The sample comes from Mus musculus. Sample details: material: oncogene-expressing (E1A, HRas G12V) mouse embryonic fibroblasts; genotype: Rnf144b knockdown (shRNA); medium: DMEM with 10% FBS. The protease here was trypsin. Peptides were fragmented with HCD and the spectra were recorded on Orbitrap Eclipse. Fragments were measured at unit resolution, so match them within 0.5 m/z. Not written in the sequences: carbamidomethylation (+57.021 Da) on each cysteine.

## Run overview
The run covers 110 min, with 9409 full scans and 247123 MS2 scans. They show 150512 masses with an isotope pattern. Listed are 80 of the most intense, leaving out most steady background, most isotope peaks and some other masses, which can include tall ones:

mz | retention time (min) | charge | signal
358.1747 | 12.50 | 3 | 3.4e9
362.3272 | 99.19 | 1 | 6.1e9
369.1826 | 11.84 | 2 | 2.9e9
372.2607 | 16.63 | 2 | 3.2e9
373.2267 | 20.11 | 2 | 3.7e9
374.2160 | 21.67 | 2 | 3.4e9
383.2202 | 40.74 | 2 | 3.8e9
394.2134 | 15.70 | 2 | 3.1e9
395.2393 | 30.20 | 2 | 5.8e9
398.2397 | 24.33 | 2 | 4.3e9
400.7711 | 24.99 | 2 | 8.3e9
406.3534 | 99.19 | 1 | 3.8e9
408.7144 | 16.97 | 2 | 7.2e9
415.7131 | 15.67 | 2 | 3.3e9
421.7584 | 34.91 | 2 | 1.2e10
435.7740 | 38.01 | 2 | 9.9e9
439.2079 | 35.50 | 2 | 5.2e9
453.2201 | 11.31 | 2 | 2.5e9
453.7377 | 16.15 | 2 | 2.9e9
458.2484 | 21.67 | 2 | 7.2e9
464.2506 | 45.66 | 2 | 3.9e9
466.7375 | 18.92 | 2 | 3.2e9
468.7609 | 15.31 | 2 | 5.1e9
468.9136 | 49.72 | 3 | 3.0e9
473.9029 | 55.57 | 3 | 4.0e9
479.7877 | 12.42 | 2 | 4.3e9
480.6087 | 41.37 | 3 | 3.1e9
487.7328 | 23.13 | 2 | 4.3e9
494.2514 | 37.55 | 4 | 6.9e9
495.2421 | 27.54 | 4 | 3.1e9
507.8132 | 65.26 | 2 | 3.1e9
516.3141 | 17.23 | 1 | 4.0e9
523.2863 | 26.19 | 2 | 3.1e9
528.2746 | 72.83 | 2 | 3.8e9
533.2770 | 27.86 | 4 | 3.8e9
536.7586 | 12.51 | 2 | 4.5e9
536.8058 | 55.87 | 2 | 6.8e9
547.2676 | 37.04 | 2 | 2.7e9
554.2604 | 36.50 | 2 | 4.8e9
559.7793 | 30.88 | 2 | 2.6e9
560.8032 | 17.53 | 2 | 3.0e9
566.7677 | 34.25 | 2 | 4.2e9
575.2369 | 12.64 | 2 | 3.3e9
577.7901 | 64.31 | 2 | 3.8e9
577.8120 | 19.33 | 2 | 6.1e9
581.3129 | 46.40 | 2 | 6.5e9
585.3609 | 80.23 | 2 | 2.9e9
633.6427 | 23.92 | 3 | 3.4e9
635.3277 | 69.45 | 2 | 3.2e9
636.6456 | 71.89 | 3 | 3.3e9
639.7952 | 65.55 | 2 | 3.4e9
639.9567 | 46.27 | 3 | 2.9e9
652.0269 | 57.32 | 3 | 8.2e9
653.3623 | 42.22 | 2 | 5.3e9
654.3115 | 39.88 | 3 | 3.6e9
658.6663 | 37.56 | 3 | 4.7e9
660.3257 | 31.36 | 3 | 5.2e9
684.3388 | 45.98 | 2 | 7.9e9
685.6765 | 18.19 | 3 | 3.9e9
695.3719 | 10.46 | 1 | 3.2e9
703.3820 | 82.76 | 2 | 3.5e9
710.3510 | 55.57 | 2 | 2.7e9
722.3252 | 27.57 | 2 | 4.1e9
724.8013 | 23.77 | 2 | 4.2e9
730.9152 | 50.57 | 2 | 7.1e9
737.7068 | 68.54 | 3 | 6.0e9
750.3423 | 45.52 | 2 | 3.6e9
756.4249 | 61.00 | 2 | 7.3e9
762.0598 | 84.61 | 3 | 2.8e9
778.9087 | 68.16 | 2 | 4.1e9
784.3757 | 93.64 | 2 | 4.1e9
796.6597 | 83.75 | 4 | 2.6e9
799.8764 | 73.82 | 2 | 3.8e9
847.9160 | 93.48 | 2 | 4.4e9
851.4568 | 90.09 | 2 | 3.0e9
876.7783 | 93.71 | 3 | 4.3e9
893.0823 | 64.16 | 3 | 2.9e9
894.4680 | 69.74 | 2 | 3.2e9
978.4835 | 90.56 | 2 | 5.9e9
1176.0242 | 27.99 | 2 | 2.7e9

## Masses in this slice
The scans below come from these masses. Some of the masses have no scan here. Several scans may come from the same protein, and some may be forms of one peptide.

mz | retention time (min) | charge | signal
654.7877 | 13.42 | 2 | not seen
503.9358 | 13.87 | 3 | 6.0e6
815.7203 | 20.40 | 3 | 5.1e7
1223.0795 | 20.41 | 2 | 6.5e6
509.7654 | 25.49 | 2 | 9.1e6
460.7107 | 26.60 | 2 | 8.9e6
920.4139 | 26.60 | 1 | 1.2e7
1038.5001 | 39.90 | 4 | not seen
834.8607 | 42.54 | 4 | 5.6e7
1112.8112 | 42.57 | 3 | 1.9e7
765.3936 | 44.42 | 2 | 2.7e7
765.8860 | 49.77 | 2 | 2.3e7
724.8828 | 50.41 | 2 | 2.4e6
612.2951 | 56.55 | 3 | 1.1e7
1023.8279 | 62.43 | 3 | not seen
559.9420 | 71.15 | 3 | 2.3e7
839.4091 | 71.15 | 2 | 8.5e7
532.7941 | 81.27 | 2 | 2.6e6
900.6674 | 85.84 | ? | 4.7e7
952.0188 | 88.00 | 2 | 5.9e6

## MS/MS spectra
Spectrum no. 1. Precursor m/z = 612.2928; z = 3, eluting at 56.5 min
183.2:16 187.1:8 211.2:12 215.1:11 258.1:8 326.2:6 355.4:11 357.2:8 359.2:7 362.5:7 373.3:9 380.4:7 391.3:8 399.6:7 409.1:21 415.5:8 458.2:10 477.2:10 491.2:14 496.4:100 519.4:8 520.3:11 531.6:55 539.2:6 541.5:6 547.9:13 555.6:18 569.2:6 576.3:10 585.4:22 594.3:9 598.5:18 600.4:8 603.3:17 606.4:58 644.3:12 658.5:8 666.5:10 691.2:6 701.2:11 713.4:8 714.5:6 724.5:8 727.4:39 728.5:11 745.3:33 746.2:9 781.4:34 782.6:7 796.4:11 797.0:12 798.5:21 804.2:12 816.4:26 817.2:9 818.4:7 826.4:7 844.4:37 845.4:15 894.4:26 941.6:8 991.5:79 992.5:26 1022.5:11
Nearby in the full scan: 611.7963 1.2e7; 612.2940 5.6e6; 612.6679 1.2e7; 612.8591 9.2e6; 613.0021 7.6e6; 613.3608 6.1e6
Interpretation: WRN[Deamidated]GETVPIDEQFDK (0.90)
Protein: Kinesin-1 heavy chain (Kif5b, Q61768)
Peak annotations: 496.4: y8++; 991.5: y8; 606.4: p-H2O+++; 727.4: b6-H2O; 844.4: b7; 781.4: y6; 745.3: b6; 992.5: y8 isotope; 894.4: y7; 585.4: b10++; 409.1: y3; 845.4: b7 isotope; 644.3: b5; 728.5: b6-H2O isotope; 520.3: y4-NH3; 458.2: b3; 576.3: b10-H2O++; 373.3: b6++; 746.2: b6 isotope; 258.1: b4++; 826.4: b7-H2O; 326.2: b2-NH3

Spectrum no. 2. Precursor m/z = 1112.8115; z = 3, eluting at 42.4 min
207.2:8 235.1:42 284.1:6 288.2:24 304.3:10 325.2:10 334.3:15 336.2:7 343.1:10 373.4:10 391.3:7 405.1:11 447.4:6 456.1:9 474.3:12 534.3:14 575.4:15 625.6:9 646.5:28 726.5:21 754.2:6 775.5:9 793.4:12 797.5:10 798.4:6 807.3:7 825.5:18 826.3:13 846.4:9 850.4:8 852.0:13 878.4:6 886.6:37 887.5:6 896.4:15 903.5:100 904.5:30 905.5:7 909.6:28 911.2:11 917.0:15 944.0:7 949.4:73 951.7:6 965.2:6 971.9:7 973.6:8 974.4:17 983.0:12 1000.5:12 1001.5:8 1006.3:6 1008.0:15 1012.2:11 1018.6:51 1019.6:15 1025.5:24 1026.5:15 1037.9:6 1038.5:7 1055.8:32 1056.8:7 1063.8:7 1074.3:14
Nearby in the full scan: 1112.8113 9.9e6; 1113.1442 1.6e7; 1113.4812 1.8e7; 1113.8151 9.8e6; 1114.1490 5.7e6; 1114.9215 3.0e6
Interpretation: TAMSTPHVAEPAENEHDEQDEN[Deamidated]GAEASAELR (0.90)
Protein: Moesin (Msn, P26041)
Peak annotations: 903.5: y9; 949.4: y26+++; 1018.6: y10; 886.6: y16++; 1055.8: y29+++; 904.5: y9 isotope; 646.5: y6; 909.6: b17++; 288.2: y2; 1025.5: b10; 726.5: b7; 825.5: b8; 974.4: b28+++ or b18++; 896.4: b9; 917.0: y25+++; 1008.0: y18++; 575.4: y5; 1019.6: y10 isotope; 1026.5: b10 isotope; 852.0: b16++; 983.0: y27+++; 1000.5: y10-H2O; 474.3: b5-H2O; 797.5: a8; 304.3: b3; 846.4: y8; 775.5: y7; 391.3: b4; 1037.9: b19++; 878.4: b9-H2O

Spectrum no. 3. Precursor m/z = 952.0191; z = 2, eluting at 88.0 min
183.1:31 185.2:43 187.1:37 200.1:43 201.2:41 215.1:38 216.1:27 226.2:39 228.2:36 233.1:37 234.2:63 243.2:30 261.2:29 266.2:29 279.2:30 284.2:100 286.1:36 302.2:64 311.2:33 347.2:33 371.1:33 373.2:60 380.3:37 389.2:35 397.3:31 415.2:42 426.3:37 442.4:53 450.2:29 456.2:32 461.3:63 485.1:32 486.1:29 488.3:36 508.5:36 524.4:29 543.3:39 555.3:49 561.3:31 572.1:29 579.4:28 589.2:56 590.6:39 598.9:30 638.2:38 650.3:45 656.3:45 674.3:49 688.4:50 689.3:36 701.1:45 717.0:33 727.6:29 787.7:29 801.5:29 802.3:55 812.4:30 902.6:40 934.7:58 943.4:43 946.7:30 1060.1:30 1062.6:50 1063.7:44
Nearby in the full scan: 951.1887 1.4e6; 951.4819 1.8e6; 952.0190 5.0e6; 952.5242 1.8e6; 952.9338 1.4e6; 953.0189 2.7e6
Interpretation: ISTLAQLNCTLVQNLSK (0.99)
Protein: G2/mitotic-specific cyclin-B1 (Ccnb1, P24860)
Peak annotations: 284.2: b3-H2O; 302.2: b3; 234.2: y2; 461.3: y4; 688.4: y6; 1062.6: y9; 943.4: p-H2O++; 415.2: b4; 902.6: y8; 347.2: y3; 397.3: b4-H2O; 183.1: b2-H2O; 801.5: y7; 727.6: b7

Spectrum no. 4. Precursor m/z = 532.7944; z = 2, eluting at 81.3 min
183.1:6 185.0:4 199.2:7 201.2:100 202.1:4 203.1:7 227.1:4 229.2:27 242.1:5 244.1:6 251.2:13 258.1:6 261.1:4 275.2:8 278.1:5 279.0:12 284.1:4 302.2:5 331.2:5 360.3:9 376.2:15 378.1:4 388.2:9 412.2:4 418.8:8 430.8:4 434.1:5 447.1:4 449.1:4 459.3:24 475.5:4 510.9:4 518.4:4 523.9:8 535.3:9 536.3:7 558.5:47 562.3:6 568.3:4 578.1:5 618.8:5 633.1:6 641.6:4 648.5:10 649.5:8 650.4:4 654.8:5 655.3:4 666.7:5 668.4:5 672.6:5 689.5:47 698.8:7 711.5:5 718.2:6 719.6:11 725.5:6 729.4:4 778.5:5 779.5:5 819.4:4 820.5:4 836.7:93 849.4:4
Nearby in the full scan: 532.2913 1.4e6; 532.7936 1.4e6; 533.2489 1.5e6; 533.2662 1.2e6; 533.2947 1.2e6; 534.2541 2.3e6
Interpretation: DIFMVALQK (0.99)
Protein: Proteasome activator complex subunit 4 (Psme4, Q5SSW2)
Peak annotations: 201.2: a2; 836.7: y7; 689.5: y6; 558.5: y5; 229.2: b2; 459.3: y4; 376.2: b3; 388.2: y3; 275.2: y2; 819.4: y7-NH3

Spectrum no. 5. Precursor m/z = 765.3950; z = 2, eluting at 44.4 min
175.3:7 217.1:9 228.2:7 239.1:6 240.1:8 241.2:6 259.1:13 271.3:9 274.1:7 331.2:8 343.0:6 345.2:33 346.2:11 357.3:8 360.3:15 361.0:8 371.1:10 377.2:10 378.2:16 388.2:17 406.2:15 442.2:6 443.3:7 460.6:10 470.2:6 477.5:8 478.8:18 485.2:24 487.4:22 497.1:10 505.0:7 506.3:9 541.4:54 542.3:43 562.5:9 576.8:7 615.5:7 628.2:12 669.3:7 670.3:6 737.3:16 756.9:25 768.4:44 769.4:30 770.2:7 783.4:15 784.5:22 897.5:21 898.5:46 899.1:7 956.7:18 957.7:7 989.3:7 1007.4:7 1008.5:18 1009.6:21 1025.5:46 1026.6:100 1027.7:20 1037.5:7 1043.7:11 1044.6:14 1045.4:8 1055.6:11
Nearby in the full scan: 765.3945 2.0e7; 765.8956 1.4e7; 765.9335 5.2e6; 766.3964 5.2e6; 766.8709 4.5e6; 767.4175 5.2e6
Interpretation: GGGSFVQNNQPVGLR (0.99)
Protein: Kinesin-1 heavy chain (Kif5b, Q61768)
Peak annotations: 541.4: y5; 1025.5: y9; 345.2: y3; 897.5: y8; 1008.5: y9-NH3; 388.2: b5-H2O; 378.2: a5; 406.2: b5; 783.4: y7; 259.1: b4; 271.3: y2-NH3; 669.3: y6; 989.3: b10

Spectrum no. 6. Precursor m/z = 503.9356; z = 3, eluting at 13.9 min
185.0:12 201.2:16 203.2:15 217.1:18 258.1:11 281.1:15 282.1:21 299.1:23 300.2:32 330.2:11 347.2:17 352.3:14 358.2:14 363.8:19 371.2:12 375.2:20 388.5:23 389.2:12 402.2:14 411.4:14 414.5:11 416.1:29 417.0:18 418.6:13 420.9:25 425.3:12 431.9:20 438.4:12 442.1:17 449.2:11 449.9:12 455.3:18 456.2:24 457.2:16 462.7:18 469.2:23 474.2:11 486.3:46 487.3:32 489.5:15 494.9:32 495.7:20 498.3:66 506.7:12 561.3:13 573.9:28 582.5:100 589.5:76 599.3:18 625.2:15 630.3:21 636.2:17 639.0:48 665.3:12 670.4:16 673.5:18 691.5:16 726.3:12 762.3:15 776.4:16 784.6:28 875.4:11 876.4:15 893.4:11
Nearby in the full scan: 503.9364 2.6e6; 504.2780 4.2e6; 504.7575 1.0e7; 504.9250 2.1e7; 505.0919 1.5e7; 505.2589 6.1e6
Interpretation: RITAFHNAHDLSK (0.99)
Protein: Cohesin subunit SA-2 (Stag2, O35638)
Peak annotations: 582.5: b10++; 589.5: b5; 498.3: p-H2O+++; 639.0: b11++; 300.2: y5++; 784.6: y7; 420.9: b7++; 363.8: b6++; 599.3: y5; 347.2: y3; 670.4: y6; 371.2: b3

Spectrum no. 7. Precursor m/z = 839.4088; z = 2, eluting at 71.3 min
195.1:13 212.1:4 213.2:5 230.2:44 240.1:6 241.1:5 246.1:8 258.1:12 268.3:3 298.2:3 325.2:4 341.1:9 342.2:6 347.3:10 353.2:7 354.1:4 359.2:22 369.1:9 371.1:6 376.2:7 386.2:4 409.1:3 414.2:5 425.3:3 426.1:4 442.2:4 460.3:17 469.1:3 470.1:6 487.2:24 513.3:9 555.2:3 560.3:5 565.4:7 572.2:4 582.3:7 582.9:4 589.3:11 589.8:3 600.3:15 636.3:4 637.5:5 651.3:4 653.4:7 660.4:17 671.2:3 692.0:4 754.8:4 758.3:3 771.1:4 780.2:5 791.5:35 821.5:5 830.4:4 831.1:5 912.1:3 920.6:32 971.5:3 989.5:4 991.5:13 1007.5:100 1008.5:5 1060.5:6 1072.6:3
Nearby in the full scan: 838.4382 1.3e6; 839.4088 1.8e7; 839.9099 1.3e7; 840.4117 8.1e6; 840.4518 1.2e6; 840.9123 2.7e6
Interpretation: TQEQLASEMAELTAR (0.99)
Protein: Moesin (Msn, P26041)
Peak annotations: 1007.5: y9; 230.2: b2; 791.5: y7; 920.6: y8; 487.2: b4; 359.2: b3; 660.4: y6; 460.3: y4; 600.3: b5; 589.3: y5; 347.3: y3; 341.1: b3-H2O; 246.1: y2; 582.3: b5-H2O; 653.4: b6-H2O; 1060.5: y10-H2O; 213.2: b2-NH3; 1008.5: y9 isotope; 830.4: p-H2O++; 989.5: y9-H2O; 212.1: b2-H2O; 758.3: b7

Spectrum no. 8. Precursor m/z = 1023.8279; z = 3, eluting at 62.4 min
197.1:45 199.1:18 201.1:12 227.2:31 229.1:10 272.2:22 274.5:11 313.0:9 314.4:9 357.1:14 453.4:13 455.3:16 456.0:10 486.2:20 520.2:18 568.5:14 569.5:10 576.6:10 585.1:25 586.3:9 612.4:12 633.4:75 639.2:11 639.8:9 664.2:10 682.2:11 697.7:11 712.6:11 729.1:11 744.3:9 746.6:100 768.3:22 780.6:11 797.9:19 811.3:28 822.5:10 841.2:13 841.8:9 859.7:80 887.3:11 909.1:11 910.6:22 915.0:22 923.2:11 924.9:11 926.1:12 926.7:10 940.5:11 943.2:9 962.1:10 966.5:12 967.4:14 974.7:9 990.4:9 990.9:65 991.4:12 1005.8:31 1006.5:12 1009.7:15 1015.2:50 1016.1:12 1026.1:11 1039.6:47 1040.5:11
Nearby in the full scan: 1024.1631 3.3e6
Interpretation: VPVCEPEVELAEPEPEPELEHVREEK (0.99)
Protein: G2/mitotic-specific cyclin-B1 (Ccnb1, P24860)
Peak annotations: 746.6: y12++; 859.7: y14++; 633.4: y10++; 990.9: y25+++; 1039.6: y8 or b9; 197.1: b2; 811.3: b7; 910.6: b8; 682.2: b6

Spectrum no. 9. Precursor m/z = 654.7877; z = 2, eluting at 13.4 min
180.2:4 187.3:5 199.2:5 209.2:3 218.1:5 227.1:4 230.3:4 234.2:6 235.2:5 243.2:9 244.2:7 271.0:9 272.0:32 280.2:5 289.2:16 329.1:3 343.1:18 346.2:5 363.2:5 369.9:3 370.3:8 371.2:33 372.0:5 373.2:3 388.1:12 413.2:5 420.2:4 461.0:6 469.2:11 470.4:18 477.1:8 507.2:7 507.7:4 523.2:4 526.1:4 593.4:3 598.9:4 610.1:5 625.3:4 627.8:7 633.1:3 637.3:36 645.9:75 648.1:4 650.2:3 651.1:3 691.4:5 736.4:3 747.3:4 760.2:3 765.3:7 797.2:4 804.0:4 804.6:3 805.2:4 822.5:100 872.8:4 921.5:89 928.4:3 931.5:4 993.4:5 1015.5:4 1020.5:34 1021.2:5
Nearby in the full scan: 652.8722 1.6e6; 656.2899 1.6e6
Interpretation: QCVVGQCGGSEK (0.99)
Protein: Conserved oligomeric Golgi complex subunit 1 (Cog1, Q9Z160)
Peak annotations: 822.5: y8; 921.5: y9; 645.9: p-H2O++; 637.3: y6; 1020.5: y10; 371.2: b3-NH3; 272.0: b2-NH3; 470.4: b4-NH3; 289.2: b2; 388.1: b3; 469.2: b4-H2O; 271.0: b2-H2O; 370.3: b3-H2O; 765.3: y7; 346.2: y3-NH3; 363.2: y3; 747.3: y7-H2O; 1015.5: b10-H2O; 420.2: y4; 928.4: b9-H2O

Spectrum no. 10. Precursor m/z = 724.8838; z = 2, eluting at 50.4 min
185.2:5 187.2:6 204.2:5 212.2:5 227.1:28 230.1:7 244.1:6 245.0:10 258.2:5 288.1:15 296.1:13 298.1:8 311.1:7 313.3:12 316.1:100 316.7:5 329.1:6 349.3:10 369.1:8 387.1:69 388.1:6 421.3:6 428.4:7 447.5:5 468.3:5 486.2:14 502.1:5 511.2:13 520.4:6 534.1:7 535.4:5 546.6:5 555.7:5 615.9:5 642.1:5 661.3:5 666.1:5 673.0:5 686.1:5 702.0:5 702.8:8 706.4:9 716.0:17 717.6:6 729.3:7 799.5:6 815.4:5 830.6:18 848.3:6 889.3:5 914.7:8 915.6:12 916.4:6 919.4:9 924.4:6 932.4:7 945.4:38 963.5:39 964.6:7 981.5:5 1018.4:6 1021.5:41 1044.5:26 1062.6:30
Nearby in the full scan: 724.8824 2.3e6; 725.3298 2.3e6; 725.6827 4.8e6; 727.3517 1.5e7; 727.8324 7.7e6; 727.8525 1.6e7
Interpretation: TRDITVLDLGCGK selected as M+1 (0.98)
Protein: mRNA cap guanine-N(7) methyltransferase (Rnmt, Q9D0L8)
Peak annotations: 316.1: y6-H2O++; 945.4: y9-NH3; 486.2: b4; 914.7: b8; 230.1: a2; 421.3: y4; 187.2: y2-NH3; 799.5: b7; 468.3: b4-H2O; 258.2: b2; 204.2: y2

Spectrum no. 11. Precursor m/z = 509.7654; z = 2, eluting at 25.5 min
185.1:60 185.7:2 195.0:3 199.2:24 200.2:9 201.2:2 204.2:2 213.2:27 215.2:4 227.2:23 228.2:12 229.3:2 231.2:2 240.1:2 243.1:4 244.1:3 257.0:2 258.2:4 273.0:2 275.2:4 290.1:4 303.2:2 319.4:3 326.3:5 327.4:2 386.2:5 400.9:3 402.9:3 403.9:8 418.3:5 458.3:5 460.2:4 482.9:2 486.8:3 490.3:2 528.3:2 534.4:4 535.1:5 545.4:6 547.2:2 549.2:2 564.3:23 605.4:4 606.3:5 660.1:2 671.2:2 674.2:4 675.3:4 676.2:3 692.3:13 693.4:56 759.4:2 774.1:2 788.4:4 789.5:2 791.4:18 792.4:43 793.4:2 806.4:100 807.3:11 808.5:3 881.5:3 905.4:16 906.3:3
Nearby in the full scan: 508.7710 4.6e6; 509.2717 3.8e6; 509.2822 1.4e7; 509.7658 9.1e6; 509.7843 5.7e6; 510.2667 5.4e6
Interpretation: LVIECEQK (0.99)
Protein: GA-binding protein alpha chain (Gabpa, Q00422)
Peak annotations: 806.4: y6; 185.1: a2; 693.4: y5; 213.2: b2; 564.3: y4; 905.4: y7; 807.3: y6 isotope; 403.9: y6++; 326.3: b3; 386.2: y3-H2O; 675.3: y5-H2O; 275.2: y2; 258.2: y2-NH3; 788.4: y6-H2O; 906.3: y7 isotope; 547.2: y4-NH3

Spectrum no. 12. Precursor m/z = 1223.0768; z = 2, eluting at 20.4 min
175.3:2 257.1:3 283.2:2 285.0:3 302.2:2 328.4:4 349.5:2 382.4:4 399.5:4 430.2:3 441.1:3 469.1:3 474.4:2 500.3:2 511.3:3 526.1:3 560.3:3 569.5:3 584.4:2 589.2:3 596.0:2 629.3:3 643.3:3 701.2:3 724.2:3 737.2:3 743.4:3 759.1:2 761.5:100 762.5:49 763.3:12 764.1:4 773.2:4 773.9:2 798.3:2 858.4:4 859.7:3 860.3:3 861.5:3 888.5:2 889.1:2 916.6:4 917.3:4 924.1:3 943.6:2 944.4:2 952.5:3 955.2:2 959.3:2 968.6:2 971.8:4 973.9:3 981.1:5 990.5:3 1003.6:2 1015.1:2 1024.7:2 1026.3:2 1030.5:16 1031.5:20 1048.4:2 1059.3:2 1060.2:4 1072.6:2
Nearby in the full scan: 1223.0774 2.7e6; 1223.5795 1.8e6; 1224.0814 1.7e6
Interpretation: AANAASGAGGSSAAAGSRPGDGGSLGSGAR (0.90)
Protein: Protein CDV3 (Cdv3, Q4VAA2)
Peak annotations: 761.5: y9; 762.5: y9 isotope; 1030.5: y12; 382.4: b5-NH3; 399.5: b5; 328.4: b4; 175.3: y1

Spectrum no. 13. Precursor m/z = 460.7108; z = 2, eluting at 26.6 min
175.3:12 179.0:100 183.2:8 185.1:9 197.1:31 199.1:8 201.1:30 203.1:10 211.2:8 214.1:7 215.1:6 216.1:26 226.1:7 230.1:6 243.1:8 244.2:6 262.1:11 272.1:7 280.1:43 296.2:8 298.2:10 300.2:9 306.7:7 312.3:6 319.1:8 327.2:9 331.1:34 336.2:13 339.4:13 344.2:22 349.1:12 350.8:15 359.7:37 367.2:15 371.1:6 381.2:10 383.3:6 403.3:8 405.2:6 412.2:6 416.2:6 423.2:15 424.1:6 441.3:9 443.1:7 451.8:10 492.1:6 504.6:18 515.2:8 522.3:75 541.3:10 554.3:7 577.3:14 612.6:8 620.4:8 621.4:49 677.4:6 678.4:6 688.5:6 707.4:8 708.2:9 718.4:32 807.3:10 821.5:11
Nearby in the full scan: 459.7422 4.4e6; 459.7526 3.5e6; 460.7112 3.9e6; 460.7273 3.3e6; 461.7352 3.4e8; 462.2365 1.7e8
Interpretation: TNQPLSTC (0.99)
Protein: Histidine--tRNA ligase, cytoplasmic (Hars1, Q61035)
Peak annotations: 179.0: y1; 280.1: y2; 216.1: b2; 344.2: b3; 423.2: b4-H2O; 367.2: y3; 577.3: y5; 349.1: y3-H2O; 262.1: y2-H2O; 451.8: p-H2O++; 327.2: b3-NH3; 441.3: b4; 199.1: b2-NH3; 554.3: b5

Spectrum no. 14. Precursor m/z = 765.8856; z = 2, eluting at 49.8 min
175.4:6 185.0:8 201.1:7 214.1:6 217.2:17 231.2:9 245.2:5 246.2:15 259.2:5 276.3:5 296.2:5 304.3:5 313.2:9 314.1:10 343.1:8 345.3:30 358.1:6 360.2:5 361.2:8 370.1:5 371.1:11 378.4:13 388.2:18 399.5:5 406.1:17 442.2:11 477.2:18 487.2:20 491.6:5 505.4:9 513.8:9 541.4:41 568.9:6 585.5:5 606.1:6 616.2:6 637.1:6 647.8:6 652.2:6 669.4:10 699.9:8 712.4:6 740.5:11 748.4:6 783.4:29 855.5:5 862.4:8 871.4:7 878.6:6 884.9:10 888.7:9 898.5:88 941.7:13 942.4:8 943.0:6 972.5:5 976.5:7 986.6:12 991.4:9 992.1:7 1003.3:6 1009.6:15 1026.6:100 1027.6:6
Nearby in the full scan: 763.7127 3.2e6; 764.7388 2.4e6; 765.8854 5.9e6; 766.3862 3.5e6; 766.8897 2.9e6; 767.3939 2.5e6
Against scan 5, this peptide measures about 0.98 Da heavier. Recurring here: that scan's b4, b5, y3, y5, y6 and y7.
Interpretation: GGGSFVQN[Deamidated]NQPVGLR (0.95)
Protein: Kinesin-1 heavy chain (Kif5b, Q61768)
Peak annotations: 1026.6: y9; 898.5: y8; 541.4: y5; 345.3: y3; 783.4: y7; 487.2: b6-H2O; 477.2: a6; 388.2: b5-H2O; 406.1: b5; 1009.6: y9-NH3; 669.4: y6; 505.4: b6; 513.8: y9++; 231.2: a4; 862.4: b9; 1027.6: y9 isotope; 748.4: b8; 175.4: y1; 637.1: y11++; 616.2: b7-NH3; 972.5: b10-H2O; 259.2: b4

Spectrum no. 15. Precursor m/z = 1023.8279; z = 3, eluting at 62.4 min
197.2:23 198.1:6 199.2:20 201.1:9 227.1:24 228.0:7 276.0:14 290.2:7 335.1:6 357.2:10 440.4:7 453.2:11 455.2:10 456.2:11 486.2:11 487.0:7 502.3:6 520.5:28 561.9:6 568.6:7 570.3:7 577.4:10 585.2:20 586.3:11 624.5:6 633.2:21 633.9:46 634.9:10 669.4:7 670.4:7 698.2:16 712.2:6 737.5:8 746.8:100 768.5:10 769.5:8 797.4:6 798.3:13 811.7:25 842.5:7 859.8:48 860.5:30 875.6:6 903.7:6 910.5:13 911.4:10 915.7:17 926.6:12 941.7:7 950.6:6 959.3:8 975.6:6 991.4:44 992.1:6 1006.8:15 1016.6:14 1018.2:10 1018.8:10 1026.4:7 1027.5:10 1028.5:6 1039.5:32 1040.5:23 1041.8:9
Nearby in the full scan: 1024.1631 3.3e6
The same precursor as scan 8 and at about the same time. Shared peaks include that scan's b2, b8, y12++ and y14++.
Interpretation: VPVCEPEVELAEPEPEPELEHVREEK (0.99)
Protein: G2/mitotic-specific cyclin-B1 (Ccnb1, P24860)
Peak annotations: 746.8: y12++; 859.8: y14++; 1039.5: y8 or b9; 520.5: y8++ or b9++; 197.2: b2; 585.2: b5; 276.0: y2; 910.5: b8; 926.6: y7; 456.2: b4; 1018.2: p-H2O+++; 959.3: y16++; 950.6: y16-H2O++; 797.4: y6

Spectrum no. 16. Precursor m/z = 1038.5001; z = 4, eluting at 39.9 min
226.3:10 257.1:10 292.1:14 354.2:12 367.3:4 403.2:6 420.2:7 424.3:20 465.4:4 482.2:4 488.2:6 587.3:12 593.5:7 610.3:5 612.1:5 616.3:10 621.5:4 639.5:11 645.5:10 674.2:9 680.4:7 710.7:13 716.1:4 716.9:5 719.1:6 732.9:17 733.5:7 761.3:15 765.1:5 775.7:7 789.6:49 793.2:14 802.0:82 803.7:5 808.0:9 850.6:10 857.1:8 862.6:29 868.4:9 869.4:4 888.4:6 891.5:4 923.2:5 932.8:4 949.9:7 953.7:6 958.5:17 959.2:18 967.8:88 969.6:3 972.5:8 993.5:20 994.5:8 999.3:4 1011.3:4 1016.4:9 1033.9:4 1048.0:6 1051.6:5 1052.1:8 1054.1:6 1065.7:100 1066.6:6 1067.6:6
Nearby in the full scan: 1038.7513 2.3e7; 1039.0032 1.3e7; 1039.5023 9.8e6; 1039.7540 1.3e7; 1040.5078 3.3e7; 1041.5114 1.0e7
Interpretation: RPTEQQQPQPHHIPTSAPVYQQPQQQQMTSSYGGYK (0.99)
Protein: LIM and SH3 domain protein 1 (Lasp1, Q61792)
Peak annotations: 1065.7: b19++; 967.8: b17++; 802.0: y14++; 789.6: b13++; 862.6: y8; 993.5: y9; 424.3: y4; 732.9: b12++; 761.3: y7; 292.1: y2-H2O; 710.7: b19+++; 587.3: y5; 850.6: b22+++; 1016.4: b18++; 868.4: b7; 808.0: b21+++; 994.5: y9 isotope; 367.3: y3; 869.4: b7 isotope

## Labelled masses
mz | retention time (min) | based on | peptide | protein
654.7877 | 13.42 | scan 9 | QCVVGQCGGSEK | Cog1
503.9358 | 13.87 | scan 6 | RITAFHNAHDLSK | Stag2
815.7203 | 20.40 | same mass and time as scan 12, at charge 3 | AANAASGAGGSSAAAGSRPGDGGSLGSGAR | Cdv3
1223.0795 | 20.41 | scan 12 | AANAASGAGGSSAAAGSRPGDGGSLGSGAR | Cdv3
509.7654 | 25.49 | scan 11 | LVIECEQK | Gabpa
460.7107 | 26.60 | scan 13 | TNQPLSTC | Hars1
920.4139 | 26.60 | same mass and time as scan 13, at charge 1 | TNQPLSTC | Hars1
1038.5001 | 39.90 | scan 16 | RPTEQQQPQPHHIPTSAPVYQQPQQQQMTSSYGGYK | Lasp1
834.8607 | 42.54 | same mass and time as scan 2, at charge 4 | TAMSTPHVAEPAENEHDEQDEN[Deamidated]GAEASAELR | Msn
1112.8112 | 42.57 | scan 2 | TAMSTPHVAEPAENEHDEQDEN[Deamidated]GAEASAELR | Msn
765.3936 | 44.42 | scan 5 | GGGSFVQNNQPVGLR | Kif5b
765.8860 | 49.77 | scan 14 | GGGSFVQN[Deamidated]NQPVGLR | Kif5b
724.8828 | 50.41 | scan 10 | TRDITVLDLGCGK selected as M+1 | Rnmt
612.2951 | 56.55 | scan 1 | WRN[Deamidated]GETVPIDEQFDK | Kif5b
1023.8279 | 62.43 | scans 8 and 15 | VPVCEPEVELAEPEPEPELEHVREEK | Ccnb1
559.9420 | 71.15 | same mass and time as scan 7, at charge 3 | TQEQLASEMAELTAR | Msn
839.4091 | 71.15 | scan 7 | TQEQLASEMAELTAR | Msn
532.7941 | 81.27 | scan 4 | DIFMVALQK | Psme4
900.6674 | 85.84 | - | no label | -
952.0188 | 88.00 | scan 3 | ISTLAQLNCTLVQNLSK | Ccnb1

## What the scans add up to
- Scans 1, 5 and 14: 2 peptides of Kinesin-1 heavy chain (Kif5b, Q61768). These scans cover residues 368-382 and 942-956 of its 963 residues.
- Scans 2 and 7: 2 peptides of Moesin (Msn, P26041). These scans cover residues 413-427 and 465-495 of its 577 residues.
- Scans 3, 8 and 15: 2 peptides of G2/mitotic-specific cyclin-B1 (Ccnb1, P24860). These scans cover residues 86-111 and 409-425 of its 430 residues.